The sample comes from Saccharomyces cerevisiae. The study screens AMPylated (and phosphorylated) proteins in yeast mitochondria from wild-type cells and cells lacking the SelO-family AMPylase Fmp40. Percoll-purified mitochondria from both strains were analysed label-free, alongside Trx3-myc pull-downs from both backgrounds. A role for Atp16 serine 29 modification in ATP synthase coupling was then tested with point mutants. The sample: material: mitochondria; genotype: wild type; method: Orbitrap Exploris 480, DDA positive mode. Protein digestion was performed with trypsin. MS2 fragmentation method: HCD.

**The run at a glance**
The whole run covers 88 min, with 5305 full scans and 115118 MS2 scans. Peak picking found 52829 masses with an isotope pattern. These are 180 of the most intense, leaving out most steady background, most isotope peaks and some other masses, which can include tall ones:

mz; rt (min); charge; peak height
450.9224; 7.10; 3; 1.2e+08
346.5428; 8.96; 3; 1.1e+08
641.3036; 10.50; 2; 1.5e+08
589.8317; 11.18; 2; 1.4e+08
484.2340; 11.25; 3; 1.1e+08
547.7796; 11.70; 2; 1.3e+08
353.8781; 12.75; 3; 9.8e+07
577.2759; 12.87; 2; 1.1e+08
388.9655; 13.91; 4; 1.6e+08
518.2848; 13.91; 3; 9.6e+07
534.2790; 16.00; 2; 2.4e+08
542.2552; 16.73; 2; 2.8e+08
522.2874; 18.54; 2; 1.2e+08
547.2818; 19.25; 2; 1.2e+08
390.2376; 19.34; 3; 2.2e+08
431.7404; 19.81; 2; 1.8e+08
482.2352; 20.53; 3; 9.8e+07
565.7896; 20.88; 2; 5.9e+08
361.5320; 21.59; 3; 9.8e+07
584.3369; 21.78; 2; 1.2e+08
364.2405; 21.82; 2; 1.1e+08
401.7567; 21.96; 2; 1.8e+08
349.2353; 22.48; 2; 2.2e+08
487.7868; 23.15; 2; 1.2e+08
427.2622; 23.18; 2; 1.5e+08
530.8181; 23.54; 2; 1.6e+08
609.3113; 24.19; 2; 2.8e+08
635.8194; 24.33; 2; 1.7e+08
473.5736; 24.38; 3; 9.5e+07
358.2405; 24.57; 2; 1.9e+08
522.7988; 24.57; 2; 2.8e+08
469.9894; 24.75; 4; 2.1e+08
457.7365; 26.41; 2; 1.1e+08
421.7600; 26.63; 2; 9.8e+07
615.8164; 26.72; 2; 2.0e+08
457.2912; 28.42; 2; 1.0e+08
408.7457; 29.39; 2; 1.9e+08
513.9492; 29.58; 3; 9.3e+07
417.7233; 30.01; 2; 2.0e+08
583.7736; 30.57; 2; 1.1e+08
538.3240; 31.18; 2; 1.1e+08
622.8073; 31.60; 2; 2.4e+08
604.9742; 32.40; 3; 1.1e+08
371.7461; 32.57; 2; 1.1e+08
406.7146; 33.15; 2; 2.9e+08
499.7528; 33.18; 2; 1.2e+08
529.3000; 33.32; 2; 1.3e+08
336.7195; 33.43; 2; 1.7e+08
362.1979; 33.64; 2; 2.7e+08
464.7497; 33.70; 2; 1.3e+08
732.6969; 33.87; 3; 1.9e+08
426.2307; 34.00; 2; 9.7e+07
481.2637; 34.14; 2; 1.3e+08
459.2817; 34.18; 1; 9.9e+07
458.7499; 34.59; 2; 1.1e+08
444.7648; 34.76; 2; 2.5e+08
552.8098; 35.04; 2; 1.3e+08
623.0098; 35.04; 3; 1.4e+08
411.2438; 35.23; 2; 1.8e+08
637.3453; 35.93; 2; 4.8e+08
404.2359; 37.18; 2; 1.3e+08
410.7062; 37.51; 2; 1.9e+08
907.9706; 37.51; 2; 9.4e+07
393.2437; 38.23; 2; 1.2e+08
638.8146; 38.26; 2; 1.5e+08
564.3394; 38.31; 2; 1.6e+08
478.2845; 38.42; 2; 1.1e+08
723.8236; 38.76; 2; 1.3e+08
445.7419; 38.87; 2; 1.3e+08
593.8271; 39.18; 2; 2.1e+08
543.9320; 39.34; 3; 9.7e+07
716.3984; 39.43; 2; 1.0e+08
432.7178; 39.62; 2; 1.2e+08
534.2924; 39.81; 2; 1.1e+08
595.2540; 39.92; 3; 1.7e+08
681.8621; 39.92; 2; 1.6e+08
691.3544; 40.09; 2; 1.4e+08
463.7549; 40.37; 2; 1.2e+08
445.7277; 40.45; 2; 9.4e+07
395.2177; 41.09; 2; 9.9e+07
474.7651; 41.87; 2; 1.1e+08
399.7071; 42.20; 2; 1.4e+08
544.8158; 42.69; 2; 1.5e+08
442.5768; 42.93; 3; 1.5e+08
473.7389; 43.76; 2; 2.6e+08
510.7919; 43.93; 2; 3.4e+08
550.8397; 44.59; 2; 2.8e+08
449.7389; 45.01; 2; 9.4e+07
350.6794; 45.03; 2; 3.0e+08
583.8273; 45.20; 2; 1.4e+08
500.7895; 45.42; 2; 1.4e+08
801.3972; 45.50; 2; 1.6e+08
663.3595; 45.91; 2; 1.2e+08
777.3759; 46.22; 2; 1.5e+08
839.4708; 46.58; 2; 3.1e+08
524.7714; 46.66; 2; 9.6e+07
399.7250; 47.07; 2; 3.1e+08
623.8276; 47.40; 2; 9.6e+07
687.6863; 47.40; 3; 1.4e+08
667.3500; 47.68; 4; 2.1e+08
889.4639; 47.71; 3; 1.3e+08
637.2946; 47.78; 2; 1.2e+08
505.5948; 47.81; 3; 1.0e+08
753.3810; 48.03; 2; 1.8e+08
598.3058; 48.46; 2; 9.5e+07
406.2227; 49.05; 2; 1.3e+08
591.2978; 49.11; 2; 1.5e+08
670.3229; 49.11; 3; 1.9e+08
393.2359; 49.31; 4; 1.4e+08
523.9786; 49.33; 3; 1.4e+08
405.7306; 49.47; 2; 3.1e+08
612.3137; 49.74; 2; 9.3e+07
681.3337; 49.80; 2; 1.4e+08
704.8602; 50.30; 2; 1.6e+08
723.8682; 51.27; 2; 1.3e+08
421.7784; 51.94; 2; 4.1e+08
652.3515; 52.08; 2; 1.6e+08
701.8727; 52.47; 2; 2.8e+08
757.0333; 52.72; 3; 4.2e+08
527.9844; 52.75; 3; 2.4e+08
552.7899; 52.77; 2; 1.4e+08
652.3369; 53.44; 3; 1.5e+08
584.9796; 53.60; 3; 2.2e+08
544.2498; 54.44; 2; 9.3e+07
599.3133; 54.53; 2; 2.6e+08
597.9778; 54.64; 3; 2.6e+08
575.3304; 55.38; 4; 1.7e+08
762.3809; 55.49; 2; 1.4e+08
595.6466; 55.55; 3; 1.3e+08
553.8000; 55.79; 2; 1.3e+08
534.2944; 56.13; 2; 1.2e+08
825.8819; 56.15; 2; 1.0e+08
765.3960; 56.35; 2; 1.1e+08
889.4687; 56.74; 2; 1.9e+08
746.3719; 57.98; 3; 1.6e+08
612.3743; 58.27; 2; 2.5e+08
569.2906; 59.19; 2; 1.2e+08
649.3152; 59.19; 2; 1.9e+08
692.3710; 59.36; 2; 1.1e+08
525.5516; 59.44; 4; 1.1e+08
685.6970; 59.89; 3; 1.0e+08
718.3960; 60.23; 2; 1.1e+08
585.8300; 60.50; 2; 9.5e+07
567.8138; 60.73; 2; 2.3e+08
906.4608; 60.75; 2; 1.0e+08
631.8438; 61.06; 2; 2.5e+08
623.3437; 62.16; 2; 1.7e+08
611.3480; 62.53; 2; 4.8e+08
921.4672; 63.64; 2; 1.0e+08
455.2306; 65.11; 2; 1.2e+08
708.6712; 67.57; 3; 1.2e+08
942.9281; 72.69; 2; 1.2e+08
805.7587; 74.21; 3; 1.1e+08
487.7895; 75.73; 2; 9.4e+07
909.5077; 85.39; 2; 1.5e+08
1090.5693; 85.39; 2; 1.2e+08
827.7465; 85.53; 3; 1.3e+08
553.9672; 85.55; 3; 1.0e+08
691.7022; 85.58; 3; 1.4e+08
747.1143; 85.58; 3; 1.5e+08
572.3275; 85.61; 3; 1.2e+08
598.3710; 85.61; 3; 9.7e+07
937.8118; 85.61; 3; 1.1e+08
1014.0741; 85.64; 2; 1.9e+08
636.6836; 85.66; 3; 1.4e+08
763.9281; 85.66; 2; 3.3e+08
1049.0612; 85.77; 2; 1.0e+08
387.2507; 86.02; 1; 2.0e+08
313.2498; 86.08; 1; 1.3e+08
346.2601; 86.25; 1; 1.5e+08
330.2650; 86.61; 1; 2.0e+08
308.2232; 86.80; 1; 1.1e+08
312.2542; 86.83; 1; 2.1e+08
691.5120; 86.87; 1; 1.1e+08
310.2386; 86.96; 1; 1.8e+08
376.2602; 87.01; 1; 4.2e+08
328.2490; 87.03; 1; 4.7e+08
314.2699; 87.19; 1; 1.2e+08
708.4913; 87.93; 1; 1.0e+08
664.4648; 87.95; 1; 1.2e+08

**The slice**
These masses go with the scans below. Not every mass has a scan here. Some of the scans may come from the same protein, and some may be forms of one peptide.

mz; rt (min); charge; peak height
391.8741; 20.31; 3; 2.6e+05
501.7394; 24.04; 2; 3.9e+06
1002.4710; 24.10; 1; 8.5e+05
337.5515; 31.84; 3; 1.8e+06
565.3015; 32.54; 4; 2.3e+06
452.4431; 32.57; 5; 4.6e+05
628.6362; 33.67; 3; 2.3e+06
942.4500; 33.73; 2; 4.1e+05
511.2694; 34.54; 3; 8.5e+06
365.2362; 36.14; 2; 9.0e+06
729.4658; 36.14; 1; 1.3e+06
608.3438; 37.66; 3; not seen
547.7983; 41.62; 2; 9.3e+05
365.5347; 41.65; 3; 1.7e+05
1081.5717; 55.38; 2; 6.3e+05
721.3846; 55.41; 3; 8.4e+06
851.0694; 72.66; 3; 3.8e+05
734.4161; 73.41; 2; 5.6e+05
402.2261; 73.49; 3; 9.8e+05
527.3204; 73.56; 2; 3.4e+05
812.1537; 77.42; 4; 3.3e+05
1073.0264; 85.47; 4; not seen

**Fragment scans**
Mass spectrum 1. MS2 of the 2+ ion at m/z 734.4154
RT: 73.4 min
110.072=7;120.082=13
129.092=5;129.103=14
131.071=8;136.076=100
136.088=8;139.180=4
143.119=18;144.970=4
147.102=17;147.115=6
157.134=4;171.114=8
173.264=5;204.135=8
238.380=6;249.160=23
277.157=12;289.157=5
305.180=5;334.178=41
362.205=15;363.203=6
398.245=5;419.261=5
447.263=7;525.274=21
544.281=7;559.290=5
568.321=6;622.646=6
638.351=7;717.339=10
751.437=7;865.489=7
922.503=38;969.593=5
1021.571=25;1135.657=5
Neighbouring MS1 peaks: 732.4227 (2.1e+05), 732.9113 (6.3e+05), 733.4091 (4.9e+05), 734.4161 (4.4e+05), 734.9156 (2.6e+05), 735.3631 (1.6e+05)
Best hit: GIYLVGNLLYGTGK
Estimated probability: 99%
Explained peaks:
147.115	y1
204.135	y2
305.180	y3
362.205	y4
525.274	y5
638.351	y6
751.437	y7
865.489	y8
922.503	y9
1021.571	y10
171.114	b2
334.178	b3
447.263	b4
129.103	y1-H2O
143.119	a2
249.160	internal IY-CO
277.157	internal IY
136.076	imm. Y

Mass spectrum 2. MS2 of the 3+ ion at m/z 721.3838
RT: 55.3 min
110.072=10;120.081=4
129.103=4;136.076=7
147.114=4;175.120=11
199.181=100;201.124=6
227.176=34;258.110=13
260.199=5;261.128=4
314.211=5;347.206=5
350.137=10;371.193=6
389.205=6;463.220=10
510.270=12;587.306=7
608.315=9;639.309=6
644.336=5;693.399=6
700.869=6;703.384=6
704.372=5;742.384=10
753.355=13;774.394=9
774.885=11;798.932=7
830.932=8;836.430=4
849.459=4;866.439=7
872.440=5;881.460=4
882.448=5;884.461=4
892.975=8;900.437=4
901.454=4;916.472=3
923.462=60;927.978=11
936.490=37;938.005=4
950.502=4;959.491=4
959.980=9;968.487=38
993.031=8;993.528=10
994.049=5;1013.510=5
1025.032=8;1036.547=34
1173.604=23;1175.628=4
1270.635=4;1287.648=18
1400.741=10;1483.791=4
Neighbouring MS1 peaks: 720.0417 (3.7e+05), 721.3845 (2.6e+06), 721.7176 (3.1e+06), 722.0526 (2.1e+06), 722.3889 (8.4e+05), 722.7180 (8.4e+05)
Best hit: ILSSTLM(ox)LNHLGLNEYATR
Estimated probability: 99%
Explained peaks:
175.120	y1
347.206	y3
510.270	y4
639.309	y5
753.355	y6
866.439	y7
923.462	y8
1036.547	y9
1173.604	y10
587.306	y10++
1287.648	y11
1400.741	y12
700.869	y12++
774.394	y13++
830.932	y14++
881.460	y15++
968.487	y17++
1025.032	y18++
227.176	b2
314.211	b3
1270.635	y11-NH3
742.384	y13-CH4SO++
798.932	y14-CH4SO++
849.459	y15-CH4SO++
936.490	y17-CH4SO++
959.491	y17-H2O++
959.980	y17-NH3++
993.031	y18-CH4SO++
199.181	a2
201.124	internal LS
261.128	internal LM(ox)
389.205	internal LSST
110.072	imm. H
136.076	imm. Y
993.528	y18-CH4SO++ isotope

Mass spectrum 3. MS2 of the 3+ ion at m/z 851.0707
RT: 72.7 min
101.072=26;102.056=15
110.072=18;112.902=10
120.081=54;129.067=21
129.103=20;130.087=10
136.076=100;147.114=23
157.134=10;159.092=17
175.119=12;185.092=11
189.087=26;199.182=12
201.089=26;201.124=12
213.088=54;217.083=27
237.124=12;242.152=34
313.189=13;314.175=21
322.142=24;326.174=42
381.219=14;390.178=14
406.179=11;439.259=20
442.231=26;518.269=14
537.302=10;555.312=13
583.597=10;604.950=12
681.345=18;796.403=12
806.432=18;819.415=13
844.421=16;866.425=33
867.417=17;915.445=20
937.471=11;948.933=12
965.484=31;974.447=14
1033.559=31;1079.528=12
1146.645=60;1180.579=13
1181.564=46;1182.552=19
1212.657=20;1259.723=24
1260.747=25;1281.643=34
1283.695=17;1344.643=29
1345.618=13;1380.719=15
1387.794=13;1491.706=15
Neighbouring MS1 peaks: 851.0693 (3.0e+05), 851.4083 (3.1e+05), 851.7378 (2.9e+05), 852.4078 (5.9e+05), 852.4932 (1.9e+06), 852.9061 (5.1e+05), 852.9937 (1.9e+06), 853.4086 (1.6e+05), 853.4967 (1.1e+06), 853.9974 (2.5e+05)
Best hit: TDPDLLYNQFYSEVNAYHYAK
Estimated probability: 99%
Explained peaks:
147.114	y1
381.219	y3
518.269	y4
681.345	y5
866.425	y7
965.484	y8
1181.564	y10
1344.643	y11
1491.706	y12
867.417	y14++
948.933	y15++
217.083	b2
129.103	y1-H2O
130.087	y1-NH3
201.124	y2-NH3
189.087	a2
326.174	internal PDL
406.179	internal YNQ
439.259	internal PDLL
101.072	imm. Q
102.056	imm. E
110.072	imm. H
120.081	imm. F
136.076	imm. Y

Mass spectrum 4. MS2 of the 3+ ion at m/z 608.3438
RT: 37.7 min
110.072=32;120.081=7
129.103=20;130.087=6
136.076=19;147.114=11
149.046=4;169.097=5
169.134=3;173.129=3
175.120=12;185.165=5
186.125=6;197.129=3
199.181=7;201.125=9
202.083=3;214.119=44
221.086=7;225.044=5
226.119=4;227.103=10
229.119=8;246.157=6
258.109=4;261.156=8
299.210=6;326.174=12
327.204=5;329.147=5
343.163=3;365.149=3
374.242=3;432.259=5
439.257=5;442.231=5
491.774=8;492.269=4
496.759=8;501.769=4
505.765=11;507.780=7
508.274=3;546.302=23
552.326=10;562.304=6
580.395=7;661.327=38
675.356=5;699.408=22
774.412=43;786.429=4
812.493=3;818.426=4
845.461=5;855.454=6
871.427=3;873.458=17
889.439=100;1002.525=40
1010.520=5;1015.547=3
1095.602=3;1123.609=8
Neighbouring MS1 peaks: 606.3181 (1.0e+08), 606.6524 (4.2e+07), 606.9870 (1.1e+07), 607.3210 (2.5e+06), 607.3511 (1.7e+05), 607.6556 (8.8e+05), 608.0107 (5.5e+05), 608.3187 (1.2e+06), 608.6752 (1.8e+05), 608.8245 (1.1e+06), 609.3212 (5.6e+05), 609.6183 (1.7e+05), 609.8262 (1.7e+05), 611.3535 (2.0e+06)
Best hit: RAPLNYASHIPEVLNK via the M+1 peak
Estimated probability: 99%
Explained peaks:
147.114	y1
261.156	y2
374.242	y3
699.408	y6
812.493	y7
552.326	b5
786.429	b7
873.458	b8
1010.520	b9
505.765	b9++
1123.609	b10
562.304	b10++
675.356	b12++
129.103	y1-H2O
130.087	y1-NH3
855.454	b8-H2O
496.759	b9-H2O++
326.174	internal PEV
327.204	internal VLN
439.257	internal IPEV
110.072	imm. H
136.076	imm. Y

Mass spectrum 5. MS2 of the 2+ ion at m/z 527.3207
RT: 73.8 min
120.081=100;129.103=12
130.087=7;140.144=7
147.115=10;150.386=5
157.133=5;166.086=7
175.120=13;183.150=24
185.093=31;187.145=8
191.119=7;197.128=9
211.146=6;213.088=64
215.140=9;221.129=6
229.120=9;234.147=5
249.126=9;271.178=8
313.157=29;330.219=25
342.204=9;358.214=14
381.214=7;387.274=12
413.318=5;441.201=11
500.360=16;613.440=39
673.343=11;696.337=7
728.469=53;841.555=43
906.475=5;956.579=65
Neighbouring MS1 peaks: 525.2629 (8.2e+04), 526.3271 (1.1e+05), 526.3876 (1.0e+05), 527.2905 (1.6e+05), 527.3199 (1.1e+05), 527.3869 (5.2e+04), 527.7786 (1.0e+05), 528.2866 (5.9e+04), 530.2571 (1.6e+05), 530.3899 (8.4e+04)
Best hit: PDIDLIVIR
Estimated probability: 99%
Explained peaks:
175.120	y1
387.274	y3
500.360	y4
613.440	y5
728.469	y6
841.555	y7
956.579	y8
213.088	b2
441.201	b4
271.178	y2-NH3
185.093	a2
229.120	internal DI
342.204	internal IDL

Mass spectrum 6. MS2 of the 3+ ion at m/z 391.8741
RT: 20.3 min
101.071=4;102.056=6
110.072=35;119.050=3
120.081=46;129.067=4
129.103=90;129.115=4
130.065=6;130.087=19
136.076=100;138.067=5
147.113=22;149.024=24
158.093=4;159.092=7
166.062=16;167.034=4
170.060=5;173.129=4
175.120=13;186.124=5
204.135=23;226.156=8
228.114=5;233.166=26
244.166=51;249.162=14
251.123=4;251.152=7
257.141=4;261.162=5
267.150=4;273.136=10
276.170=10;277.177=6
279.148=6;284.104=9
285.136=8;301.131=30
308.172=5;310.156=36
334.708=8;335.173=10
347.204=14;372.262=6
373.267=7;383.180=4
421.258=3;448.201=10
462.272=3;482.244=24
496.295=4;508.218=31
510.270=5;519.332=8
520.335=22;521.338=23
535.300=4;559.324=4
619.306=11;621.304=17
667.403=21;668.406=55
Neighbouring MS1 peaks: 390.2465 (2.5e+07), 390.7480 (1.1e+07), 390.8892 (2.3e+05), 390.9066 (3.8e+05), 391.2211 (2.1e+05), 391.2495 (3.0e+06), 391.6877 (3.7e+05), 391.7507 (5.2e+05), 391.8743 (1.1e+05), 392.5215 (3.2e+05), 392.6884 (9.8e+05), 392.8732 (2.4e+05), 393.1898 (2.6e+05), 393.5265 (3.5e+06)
Relative to scan 2, this peptide measures about 988.53 Da lighter. Shared peaks include scan 2's y1, y3 and y4.
Best hit: HLGLNEYATR
Estimated probability: 98%
Explained peaks:
175.120	y1
276.170	y2
347.204	y3
510.270	y4
251.152	b2
308.172	b3
421.258	b4
535.300	b5
158.093	y1-NH3
621.304	y5-H2O
102.056	imm. E
110.072	imm. H
129.115	imm. R
136.076	imm. Y

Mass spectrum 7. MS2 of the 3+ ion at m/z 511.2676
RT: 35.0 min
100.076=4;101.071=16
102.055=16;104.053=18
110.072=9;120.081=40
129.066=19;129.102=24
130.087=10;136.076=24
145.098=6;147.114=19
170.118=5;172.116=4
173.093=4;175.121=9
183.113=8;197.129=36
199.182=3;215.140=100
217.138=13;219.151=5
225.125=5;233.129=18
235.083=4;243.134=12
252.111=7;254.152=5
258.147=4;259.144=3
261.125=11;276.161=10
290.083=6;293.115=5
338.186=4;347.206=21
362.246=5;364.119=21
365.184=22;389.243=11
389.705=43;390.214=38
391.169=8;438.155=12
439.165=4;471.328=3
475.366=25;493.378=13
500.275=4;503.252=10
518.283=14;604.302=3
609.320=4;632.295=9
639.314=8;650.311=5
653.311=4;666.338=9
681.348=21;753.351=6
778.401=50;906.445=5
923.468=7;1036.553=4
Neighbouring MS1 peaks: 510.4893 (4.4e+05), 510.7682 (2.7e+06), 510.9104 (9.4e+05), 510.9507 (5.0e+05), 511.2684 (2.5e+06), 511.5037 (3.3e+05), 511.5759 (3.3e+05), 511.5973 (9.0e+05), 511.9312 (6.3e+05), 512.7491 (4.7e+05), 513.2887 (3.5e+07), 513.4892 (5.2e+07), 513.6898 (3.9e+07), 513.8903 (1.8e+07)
Relative to scan 6, the neutral mass is about 358.18 Da heavier. Recurring here: scan 6's y1, y2 and y3. Shifted by that mass: that scan's b2 to 609.320 (b5 here), b3 to 666.338 (b6 here).
Best hit: MLNHLGLNEYATR
Estimated probability: 90%
Explained peaks:
175.121	y1
276.161	y2
347.206	y3
639.314	y5
753.351	y6
923.468	y8
1036.553	y9
609.320	b5
666.338	b6
390.214	b7++
259.144	y2-NH3
906.445	y8-NH3
503.252	b9-NH3++
217.138	a2
102.055	imm. E
104.053	imm. M
110.072	imm. H
136.076	imm. Y

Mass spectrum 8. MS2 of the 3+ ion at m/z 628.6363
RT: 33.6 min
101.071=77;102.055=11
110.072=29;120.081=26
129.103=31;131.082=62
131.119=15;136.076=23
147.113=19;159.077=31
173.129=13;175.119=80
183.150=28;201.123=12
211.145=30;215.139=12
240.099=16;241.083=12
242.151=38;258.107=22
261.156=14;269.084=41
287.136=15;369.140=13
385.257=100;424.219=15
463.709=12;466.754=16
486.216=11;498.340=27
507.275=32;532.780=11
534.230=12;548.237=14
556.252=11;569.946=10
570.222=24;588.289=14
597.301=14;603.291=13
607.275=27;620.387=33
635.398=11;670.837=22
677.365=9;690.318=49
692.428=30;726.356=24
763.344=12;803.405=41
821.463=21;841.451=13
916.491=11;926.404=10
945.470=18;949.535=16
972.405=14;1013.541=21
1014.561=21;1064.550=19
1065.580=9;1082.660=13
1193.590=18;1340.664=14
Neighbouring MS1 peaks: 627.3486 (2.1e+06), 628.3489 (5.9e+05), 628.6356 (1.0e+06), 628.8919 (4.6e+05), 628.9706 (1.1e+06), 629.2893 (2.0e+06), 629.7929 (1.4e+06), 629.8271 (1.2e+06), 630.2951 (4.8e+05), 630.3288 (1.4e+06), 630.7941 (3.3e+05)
Best hit: SAQEQFEDQEGHIPLR
Estimated probability: 99%
Explained peaks:
175.119	y1
385.257	y3
498.340	y4
635.398	y5
692.428	y6
821.463	y7
949.535	y8
1064.550	y9
532.780	y9++
1193.590	y10
597.301	y10++
1340.664	y11
670.837	y11++
159.077	b2
287.136	b3
466.754	y8-NH3++
588.289	y10-H2O++
726.356	y12-NH3++
131.082	a2
183.150	internal IP-CO
211.145	internal IP
101.071	imm. Q
102.055	imm. E
110.072	imm. H
120.081	imm. F
Apparently also in the isolation window: LEPLLSGGGQER [z=2] - y6 603.291, y7 690.318, y8 803.405, y9 916.491, y10 1013.541

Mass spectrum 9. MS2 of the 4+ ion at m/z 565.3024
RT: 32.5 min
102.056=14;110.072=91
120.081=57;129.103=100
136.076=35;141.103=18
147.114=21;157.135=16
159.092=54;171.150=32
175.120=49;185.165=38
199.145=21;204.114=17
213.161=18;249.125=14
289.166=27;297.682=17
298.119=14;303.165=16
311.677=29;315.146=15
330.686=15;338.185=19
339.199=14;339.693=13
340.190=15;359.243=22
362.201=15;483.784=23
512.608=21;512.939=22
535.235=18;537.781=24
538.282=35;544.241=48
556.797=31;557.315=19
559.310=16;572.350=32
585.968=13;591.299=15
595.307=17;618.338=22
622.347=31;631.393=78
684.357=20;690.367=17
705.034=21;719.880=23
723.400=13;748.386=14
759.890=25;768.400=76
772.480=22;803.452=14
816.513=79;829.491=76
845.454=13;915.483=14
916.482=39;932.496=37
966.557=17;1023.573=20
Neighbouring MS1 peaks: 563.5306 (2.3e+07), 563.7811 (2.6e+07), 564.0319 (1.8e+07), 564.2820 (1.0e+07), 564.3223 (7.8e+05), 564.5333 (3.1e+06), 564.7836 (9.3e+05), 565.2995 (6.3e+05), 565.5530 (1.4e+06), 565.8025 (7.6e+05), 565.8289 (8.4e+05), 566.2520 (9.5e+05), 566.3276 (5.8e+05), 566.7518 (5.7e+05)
Best hit: KGLWHTPADQTGHGSLNVALR
Estimated probability: 99%
Explained peaks:
175.120	y1
359.243	y3
572.350	y5
772.480	y7
829.491	y8
966.557	y9
483.784	y9++
1023.573	y10
684.357	y13++
719.880	y14++
768.400	y15++
512.608	y15+++
622.347	b5
311.677	b5++
723.400	b6
362.201	b6++
618.338	y12-NH3++
759.890	y15-NH3++
141.103	b3-H2O++
303.165	b5-NH3++
538.282	internal LWHT
110.072	imm. H
159.092	imm. W
512.939	y15+++ isotope

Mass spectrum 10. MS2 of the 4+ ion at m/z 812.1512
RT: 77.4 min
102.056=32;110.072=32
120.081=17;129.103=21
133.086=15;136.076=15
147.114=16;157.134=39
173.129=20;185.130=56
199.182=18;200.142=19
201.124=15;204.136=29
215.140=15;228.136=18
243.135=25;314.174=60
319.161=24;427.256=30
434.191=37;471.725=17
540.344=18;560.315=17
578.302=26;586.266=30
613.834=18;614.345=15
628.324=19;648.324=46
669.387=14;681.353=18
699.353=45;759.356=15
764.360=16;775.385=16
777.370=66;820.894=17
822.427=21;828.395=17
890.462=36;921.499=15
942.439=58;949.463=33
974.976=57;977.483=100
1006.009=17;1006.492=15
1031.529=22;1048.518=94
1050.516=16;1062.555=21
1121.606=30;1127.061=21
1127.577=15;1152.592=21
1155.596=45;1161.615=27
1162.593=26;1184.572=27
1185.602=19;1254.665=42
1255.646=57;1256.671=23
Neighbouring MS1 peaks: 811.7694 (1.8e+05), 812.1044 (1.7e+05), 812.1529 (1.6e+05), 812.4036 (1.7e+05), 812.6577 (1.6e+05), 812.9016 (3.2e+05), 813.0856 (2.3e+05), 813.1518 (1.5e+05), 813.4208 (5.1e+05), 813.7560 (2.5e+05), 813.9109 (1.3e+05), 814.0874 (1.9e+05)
Best hit: HATEFLNELEIPSDHDYISIVDFHLYK
Estimated probability: 90%
Explained peaks:
147.114	y1
560.315	y4
822.427	y6
921.499	y7
1121.606	y9
974.976	y16++
1031.529	y17++
1152.592	y19++
586.266	b5
699.353	b6
942.439	b8
471.725	b8++
1184.572	b10
129.103	y1-H2O
681.353	b6-H2O
102.056	imm. E
110.072	imm. H
120.081	imm. F
136.076	imm. Y

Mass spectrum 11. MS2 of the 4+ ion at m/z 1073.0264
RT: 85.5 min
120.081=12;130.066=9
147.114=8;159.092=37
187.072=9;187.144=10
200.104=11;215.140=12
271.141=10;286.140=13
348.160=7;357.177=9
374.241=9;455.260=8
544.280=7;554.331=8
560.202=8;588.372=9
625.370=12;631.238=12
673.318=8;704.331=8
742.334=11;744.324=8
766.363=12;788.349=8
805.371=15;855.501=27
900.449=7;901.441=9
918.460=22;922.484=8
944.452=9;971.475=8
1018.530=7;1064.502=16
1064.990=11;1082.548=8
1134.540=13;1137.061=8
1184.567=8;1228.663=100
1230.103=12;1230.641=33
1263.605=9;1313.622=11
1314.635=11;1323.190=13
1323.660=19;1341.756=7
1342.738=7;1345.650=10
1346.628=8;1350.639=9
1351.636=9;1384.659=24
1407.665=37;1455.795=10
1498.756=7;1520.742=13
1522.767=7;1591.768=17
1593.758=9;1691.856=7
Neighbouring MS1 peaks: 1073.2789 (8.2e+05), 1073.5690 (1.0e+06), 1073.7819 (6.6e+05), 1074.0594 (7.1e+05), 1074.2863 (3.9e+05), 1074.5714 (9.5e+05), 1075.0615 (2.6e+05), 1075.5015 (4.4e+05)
Best hit: DAVALEDKEYPNWLWSVLDSDHVVEHAAEDPEGQALLK
Estimated probability: 90%
Explained peaks:
147.114	y1
187.144	y3++
855.501	y8
1137.061	y21++
1230.103	y23++
187.072	b2
286.140	b3
357.177	b4
971.475	b9
1134.540	b10
1345.650	b12
673.318	b12++
766.363	b13++
1082.548	y10-NH3
1314.635	y24-NH3++
1520.742	y27-H2O++
159.092	imm. W

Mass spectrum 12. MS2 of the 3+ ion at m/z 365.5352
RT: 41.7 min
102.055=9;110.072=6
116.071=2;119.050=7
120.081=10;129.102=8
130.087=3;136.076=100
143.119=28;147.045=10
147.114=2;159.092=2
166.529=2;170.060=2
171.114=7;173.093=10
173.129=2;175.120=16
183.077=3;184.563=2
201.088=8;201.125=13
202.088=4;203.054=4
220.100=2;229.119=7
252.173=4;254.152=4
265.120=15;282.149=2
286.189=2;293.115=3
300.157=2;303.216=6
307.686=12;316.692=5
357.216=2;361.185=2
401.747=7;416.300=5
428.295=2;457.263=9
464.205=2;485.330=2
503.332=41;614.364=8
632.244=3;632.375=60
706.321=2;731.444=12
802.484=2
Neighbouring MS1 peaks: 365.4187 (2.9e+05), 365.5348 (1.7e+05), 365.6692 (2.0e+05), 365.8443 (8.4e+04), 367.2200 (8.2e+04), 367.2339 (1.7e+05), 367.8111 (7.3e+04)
Best hit: YEAVESLKR
Estimated probability: 99%
Explained peaks:
175.120	y1
303.216	y2
416.300	y3
503.332	y4
252.173	y4++
632.375	y5
316.692	y5++
731.444	y6
802.484	y7
401.747	y7++
293.115	b2
286.189	y2-NH3
614.364	y5-H2O
307.686	y5-H2O++
357.216	y6-H2O++
457.263	y8-H2O++
265.120	a2
143.119	internal AV-CO
171.114	internal AV
173.093	internal EA-CO
173.129	internal SL-CO
183.077	internal EA-H2O
201.088	internal EA
201.125	internal SL
229.119	internal VE
300.157	internal EAV
102.055	imm. E
136.076	imm. Y

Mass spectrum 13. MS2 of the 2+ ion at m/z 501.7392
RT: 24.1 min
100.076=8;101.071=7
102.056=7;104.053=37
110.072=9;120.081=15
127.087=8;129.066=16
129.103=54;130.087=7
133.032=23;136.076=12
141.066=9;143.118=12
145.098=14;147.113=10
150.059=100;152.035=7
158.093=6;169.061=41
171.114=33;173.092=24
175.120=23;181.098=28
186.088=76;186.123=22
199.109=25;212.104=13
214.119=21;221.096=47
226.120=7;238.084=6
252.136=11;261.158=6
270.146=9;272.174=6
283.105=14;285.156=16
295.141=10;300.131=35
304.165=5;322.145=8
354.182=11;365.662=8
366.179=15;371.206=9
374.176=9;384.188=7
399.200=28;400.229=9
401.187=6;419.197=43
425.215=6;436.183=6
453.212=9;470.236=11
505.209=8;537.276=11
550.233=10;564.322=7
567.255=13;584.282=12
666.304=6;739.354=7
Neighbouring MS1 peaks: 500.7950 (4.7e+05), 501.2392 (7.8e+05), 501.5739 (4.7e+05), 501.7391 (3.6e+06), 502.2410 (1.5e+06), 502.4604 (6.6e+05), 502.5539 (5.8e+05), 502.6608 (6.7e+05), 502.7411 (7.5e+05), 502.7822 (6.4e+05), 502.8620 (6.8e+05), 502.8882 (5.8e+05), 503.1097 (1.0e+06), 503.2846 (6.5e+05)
Best hit: GQNVANPTAM
Estimated probability: 99%
Explained peaks:
150.059	y1
221.096	y2
322.145	y3
419.197	y4
186.088	b2
300.131	b3
399.200	b4
470.236	b5
584.282	b6
401.187	y4-H2O
169.061	b2-NH3
283.105	b3-NH3
453.212	b5-NH3
567.255	b6-NH3
158.093	a2
371.206	a4
143.118	internal VA-CO
145.098	internal TA-CO
171.114	internal VA
173.092	internal TA
181.098	internal PT-H2O
186.123	internal NV-CO
199.109	internal PT
212.104	internal NP
214.119	internal NV
252.136	internal PTA-H2O
270.146	internal PTA
285.156	internal NVA
384.188	internal ANPT
101.071	imm. Q
104.053	imm. M

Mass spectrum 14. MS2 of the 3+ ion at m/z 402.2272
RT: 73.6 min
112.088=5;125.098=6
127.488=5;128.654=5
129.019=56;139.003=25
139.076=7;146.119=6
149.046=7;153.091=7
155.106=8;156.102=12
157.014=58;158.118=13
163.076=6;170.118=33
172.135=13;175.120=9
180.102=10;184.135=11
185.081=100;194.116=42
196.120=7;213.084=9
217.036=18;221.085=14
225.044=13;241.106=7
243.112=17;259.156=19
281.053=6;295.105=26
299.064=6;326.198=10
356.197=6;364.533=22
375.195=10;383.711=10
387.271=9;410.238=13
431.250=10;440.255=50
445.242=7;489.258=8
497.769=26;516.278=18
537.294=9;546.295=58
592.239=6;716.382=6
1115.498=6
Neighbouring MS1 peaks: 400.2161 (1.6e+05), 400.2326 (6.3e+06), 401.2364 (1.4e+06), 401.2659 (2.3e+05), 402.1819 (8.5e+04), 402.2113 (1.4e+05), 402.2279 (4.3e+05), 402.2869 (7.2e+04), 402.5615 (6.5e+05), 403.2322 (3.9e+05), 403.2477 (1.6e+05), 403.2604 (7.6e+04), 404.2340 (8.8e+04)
Relative to scan 5, the neutral mass is about 151.03 Da heavier. Recurring here: scan 5's y1 and y3. Shifted by that mass: that scan's b4 to 592.239 (b5 here).
Best hit: IPDIDLIVIR plus a calcium ion in place of two protons (+37.947 Da), site not determined
Estimated probability: 90%
Explained peaks:
175.120	y1
387.271	y3
383.711	y6++
440.255	y7++
497.769	y8++
546.295	y9++
364.533	y9+++
592.239	b5
375.195	y6-NH3++
431.250	y7-H2O++
489.258	y8-NH3++
537.294	y9-H2O++
112.088	imm. R-NH3

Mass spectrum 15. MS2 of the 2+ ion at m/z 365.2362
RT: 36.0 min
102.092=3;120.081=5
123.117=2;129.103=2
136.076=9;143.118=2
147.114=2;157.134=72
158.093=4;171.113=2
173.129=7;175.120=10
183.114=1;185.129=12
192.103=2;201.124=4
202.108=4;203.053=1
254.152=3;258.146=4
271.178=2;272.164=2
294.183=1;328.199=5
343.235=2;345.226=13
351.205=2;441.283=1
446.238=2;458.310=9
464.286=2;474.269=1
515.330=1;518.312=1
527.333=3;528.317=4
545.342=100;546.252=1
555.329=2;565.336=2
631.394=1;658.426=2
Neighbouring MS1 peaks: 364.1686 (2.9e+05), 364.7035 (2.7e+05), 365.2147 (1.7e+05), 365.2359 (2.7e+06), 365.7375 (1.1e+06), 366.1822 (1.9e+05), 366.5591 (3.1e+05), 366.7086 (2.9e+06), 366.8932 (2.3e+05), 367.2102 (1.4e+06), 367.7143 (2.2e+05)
Best hit: AISLGLR
Estimated probability: 99%
Explained peaks:
175.120	y1
345.226	y3
458.310	y4
545.342	y5
658.426	y6
185.129	b2
272.164	b3
158.093	y1-NH3
271.178	y2-NH3
328.199	y3-NH3
441.283	y4-NH3
527.333	y5-H2O
528.317	y5-NH3
254.152	b3-H2O
157.134	a2
143.118	internal LG-CO
171.113	internal LG
173.129	internal IS-CO
183.114	internal IS-H2O
201.124	internal IS
258.146	internal SLG

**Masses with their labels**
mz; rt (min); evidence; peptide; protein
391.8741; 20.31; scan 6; HLGLNEYATR; IDH1
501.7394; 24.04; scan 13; GQNVANPTAM; IDH1
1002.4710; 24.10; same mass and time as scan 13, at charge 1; GQNVANPTAM; IDH1
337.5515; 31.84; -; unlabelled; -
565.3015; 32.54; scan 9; KGLWHTPADQTGHGSLNVALR; IDH1
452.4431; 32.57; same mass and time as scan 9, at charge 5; KGLWHTPADQTGHGSLNVALR; IDH1
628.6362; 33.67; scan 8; SAQEQFEDQEGHIPLR; SOV1
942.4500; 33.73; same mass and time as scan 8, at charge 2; SAQEQFEDQEGHIPLR; SOV1
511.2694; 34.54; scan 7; MLNHLGLNEYATR; IDH1
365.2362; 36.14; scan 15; AISLGLR; ATP6
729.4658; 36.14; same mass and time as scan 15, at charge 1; AISLGLR; ATP6
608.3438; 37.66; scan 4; RAPLNYASHIPEVLNK via the M+1 peak; SOV1
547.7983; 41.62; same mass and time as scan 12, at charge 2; YEAVESLKR; IDH1
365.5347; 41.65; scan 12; YEAVESLKR; IDH1
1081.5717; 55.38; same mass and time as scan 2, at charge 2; ILSSTLM(ox)LNHLGLNEYATR; IDH1
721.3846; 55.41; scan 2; ILSSTLM(ox)LNHLGLNEYATR; IDH1
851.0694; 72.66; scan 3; TDPDLLYNQFYSEVNAYHYAK; SOV1
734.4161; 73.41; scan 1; GIYLVGNLLYGTGK; SOV1
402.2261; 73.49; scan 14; IPDIDLIVIR with a calcium ion in place of two protons (+37.947 Da) (unlocalised); IDH1
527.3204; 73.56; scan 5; PDIDLIVIR; IDH1
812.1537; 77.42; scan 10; HATEFLNELEIPSDHDYISIVDFHLYK; SOV1
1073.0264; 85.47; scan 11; DAVALEDKEYPNWLWSVLDSDHVVEHAAEDPEGQALLK; MRPL37

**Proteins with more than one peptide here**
- Scans 1, 3, 4, 8 and 10: 5 peptides of Protein SOV1, mitochondrial (SOV1, Q04748). These scans cover residues 26-41, 171-186, 240-253, 387-413 and 570-590 of its 898 residues.
- Scans 2, 5, 6, 7, 9, 12, 13 and 14: 8 peptides of Isocitrate dehydrogenase [NAD] subunit 1, mitochondrial (IDH1, P28834). These scans cover residues 75-83, 89-109, 131-140 and 293-321 of its 360 residues.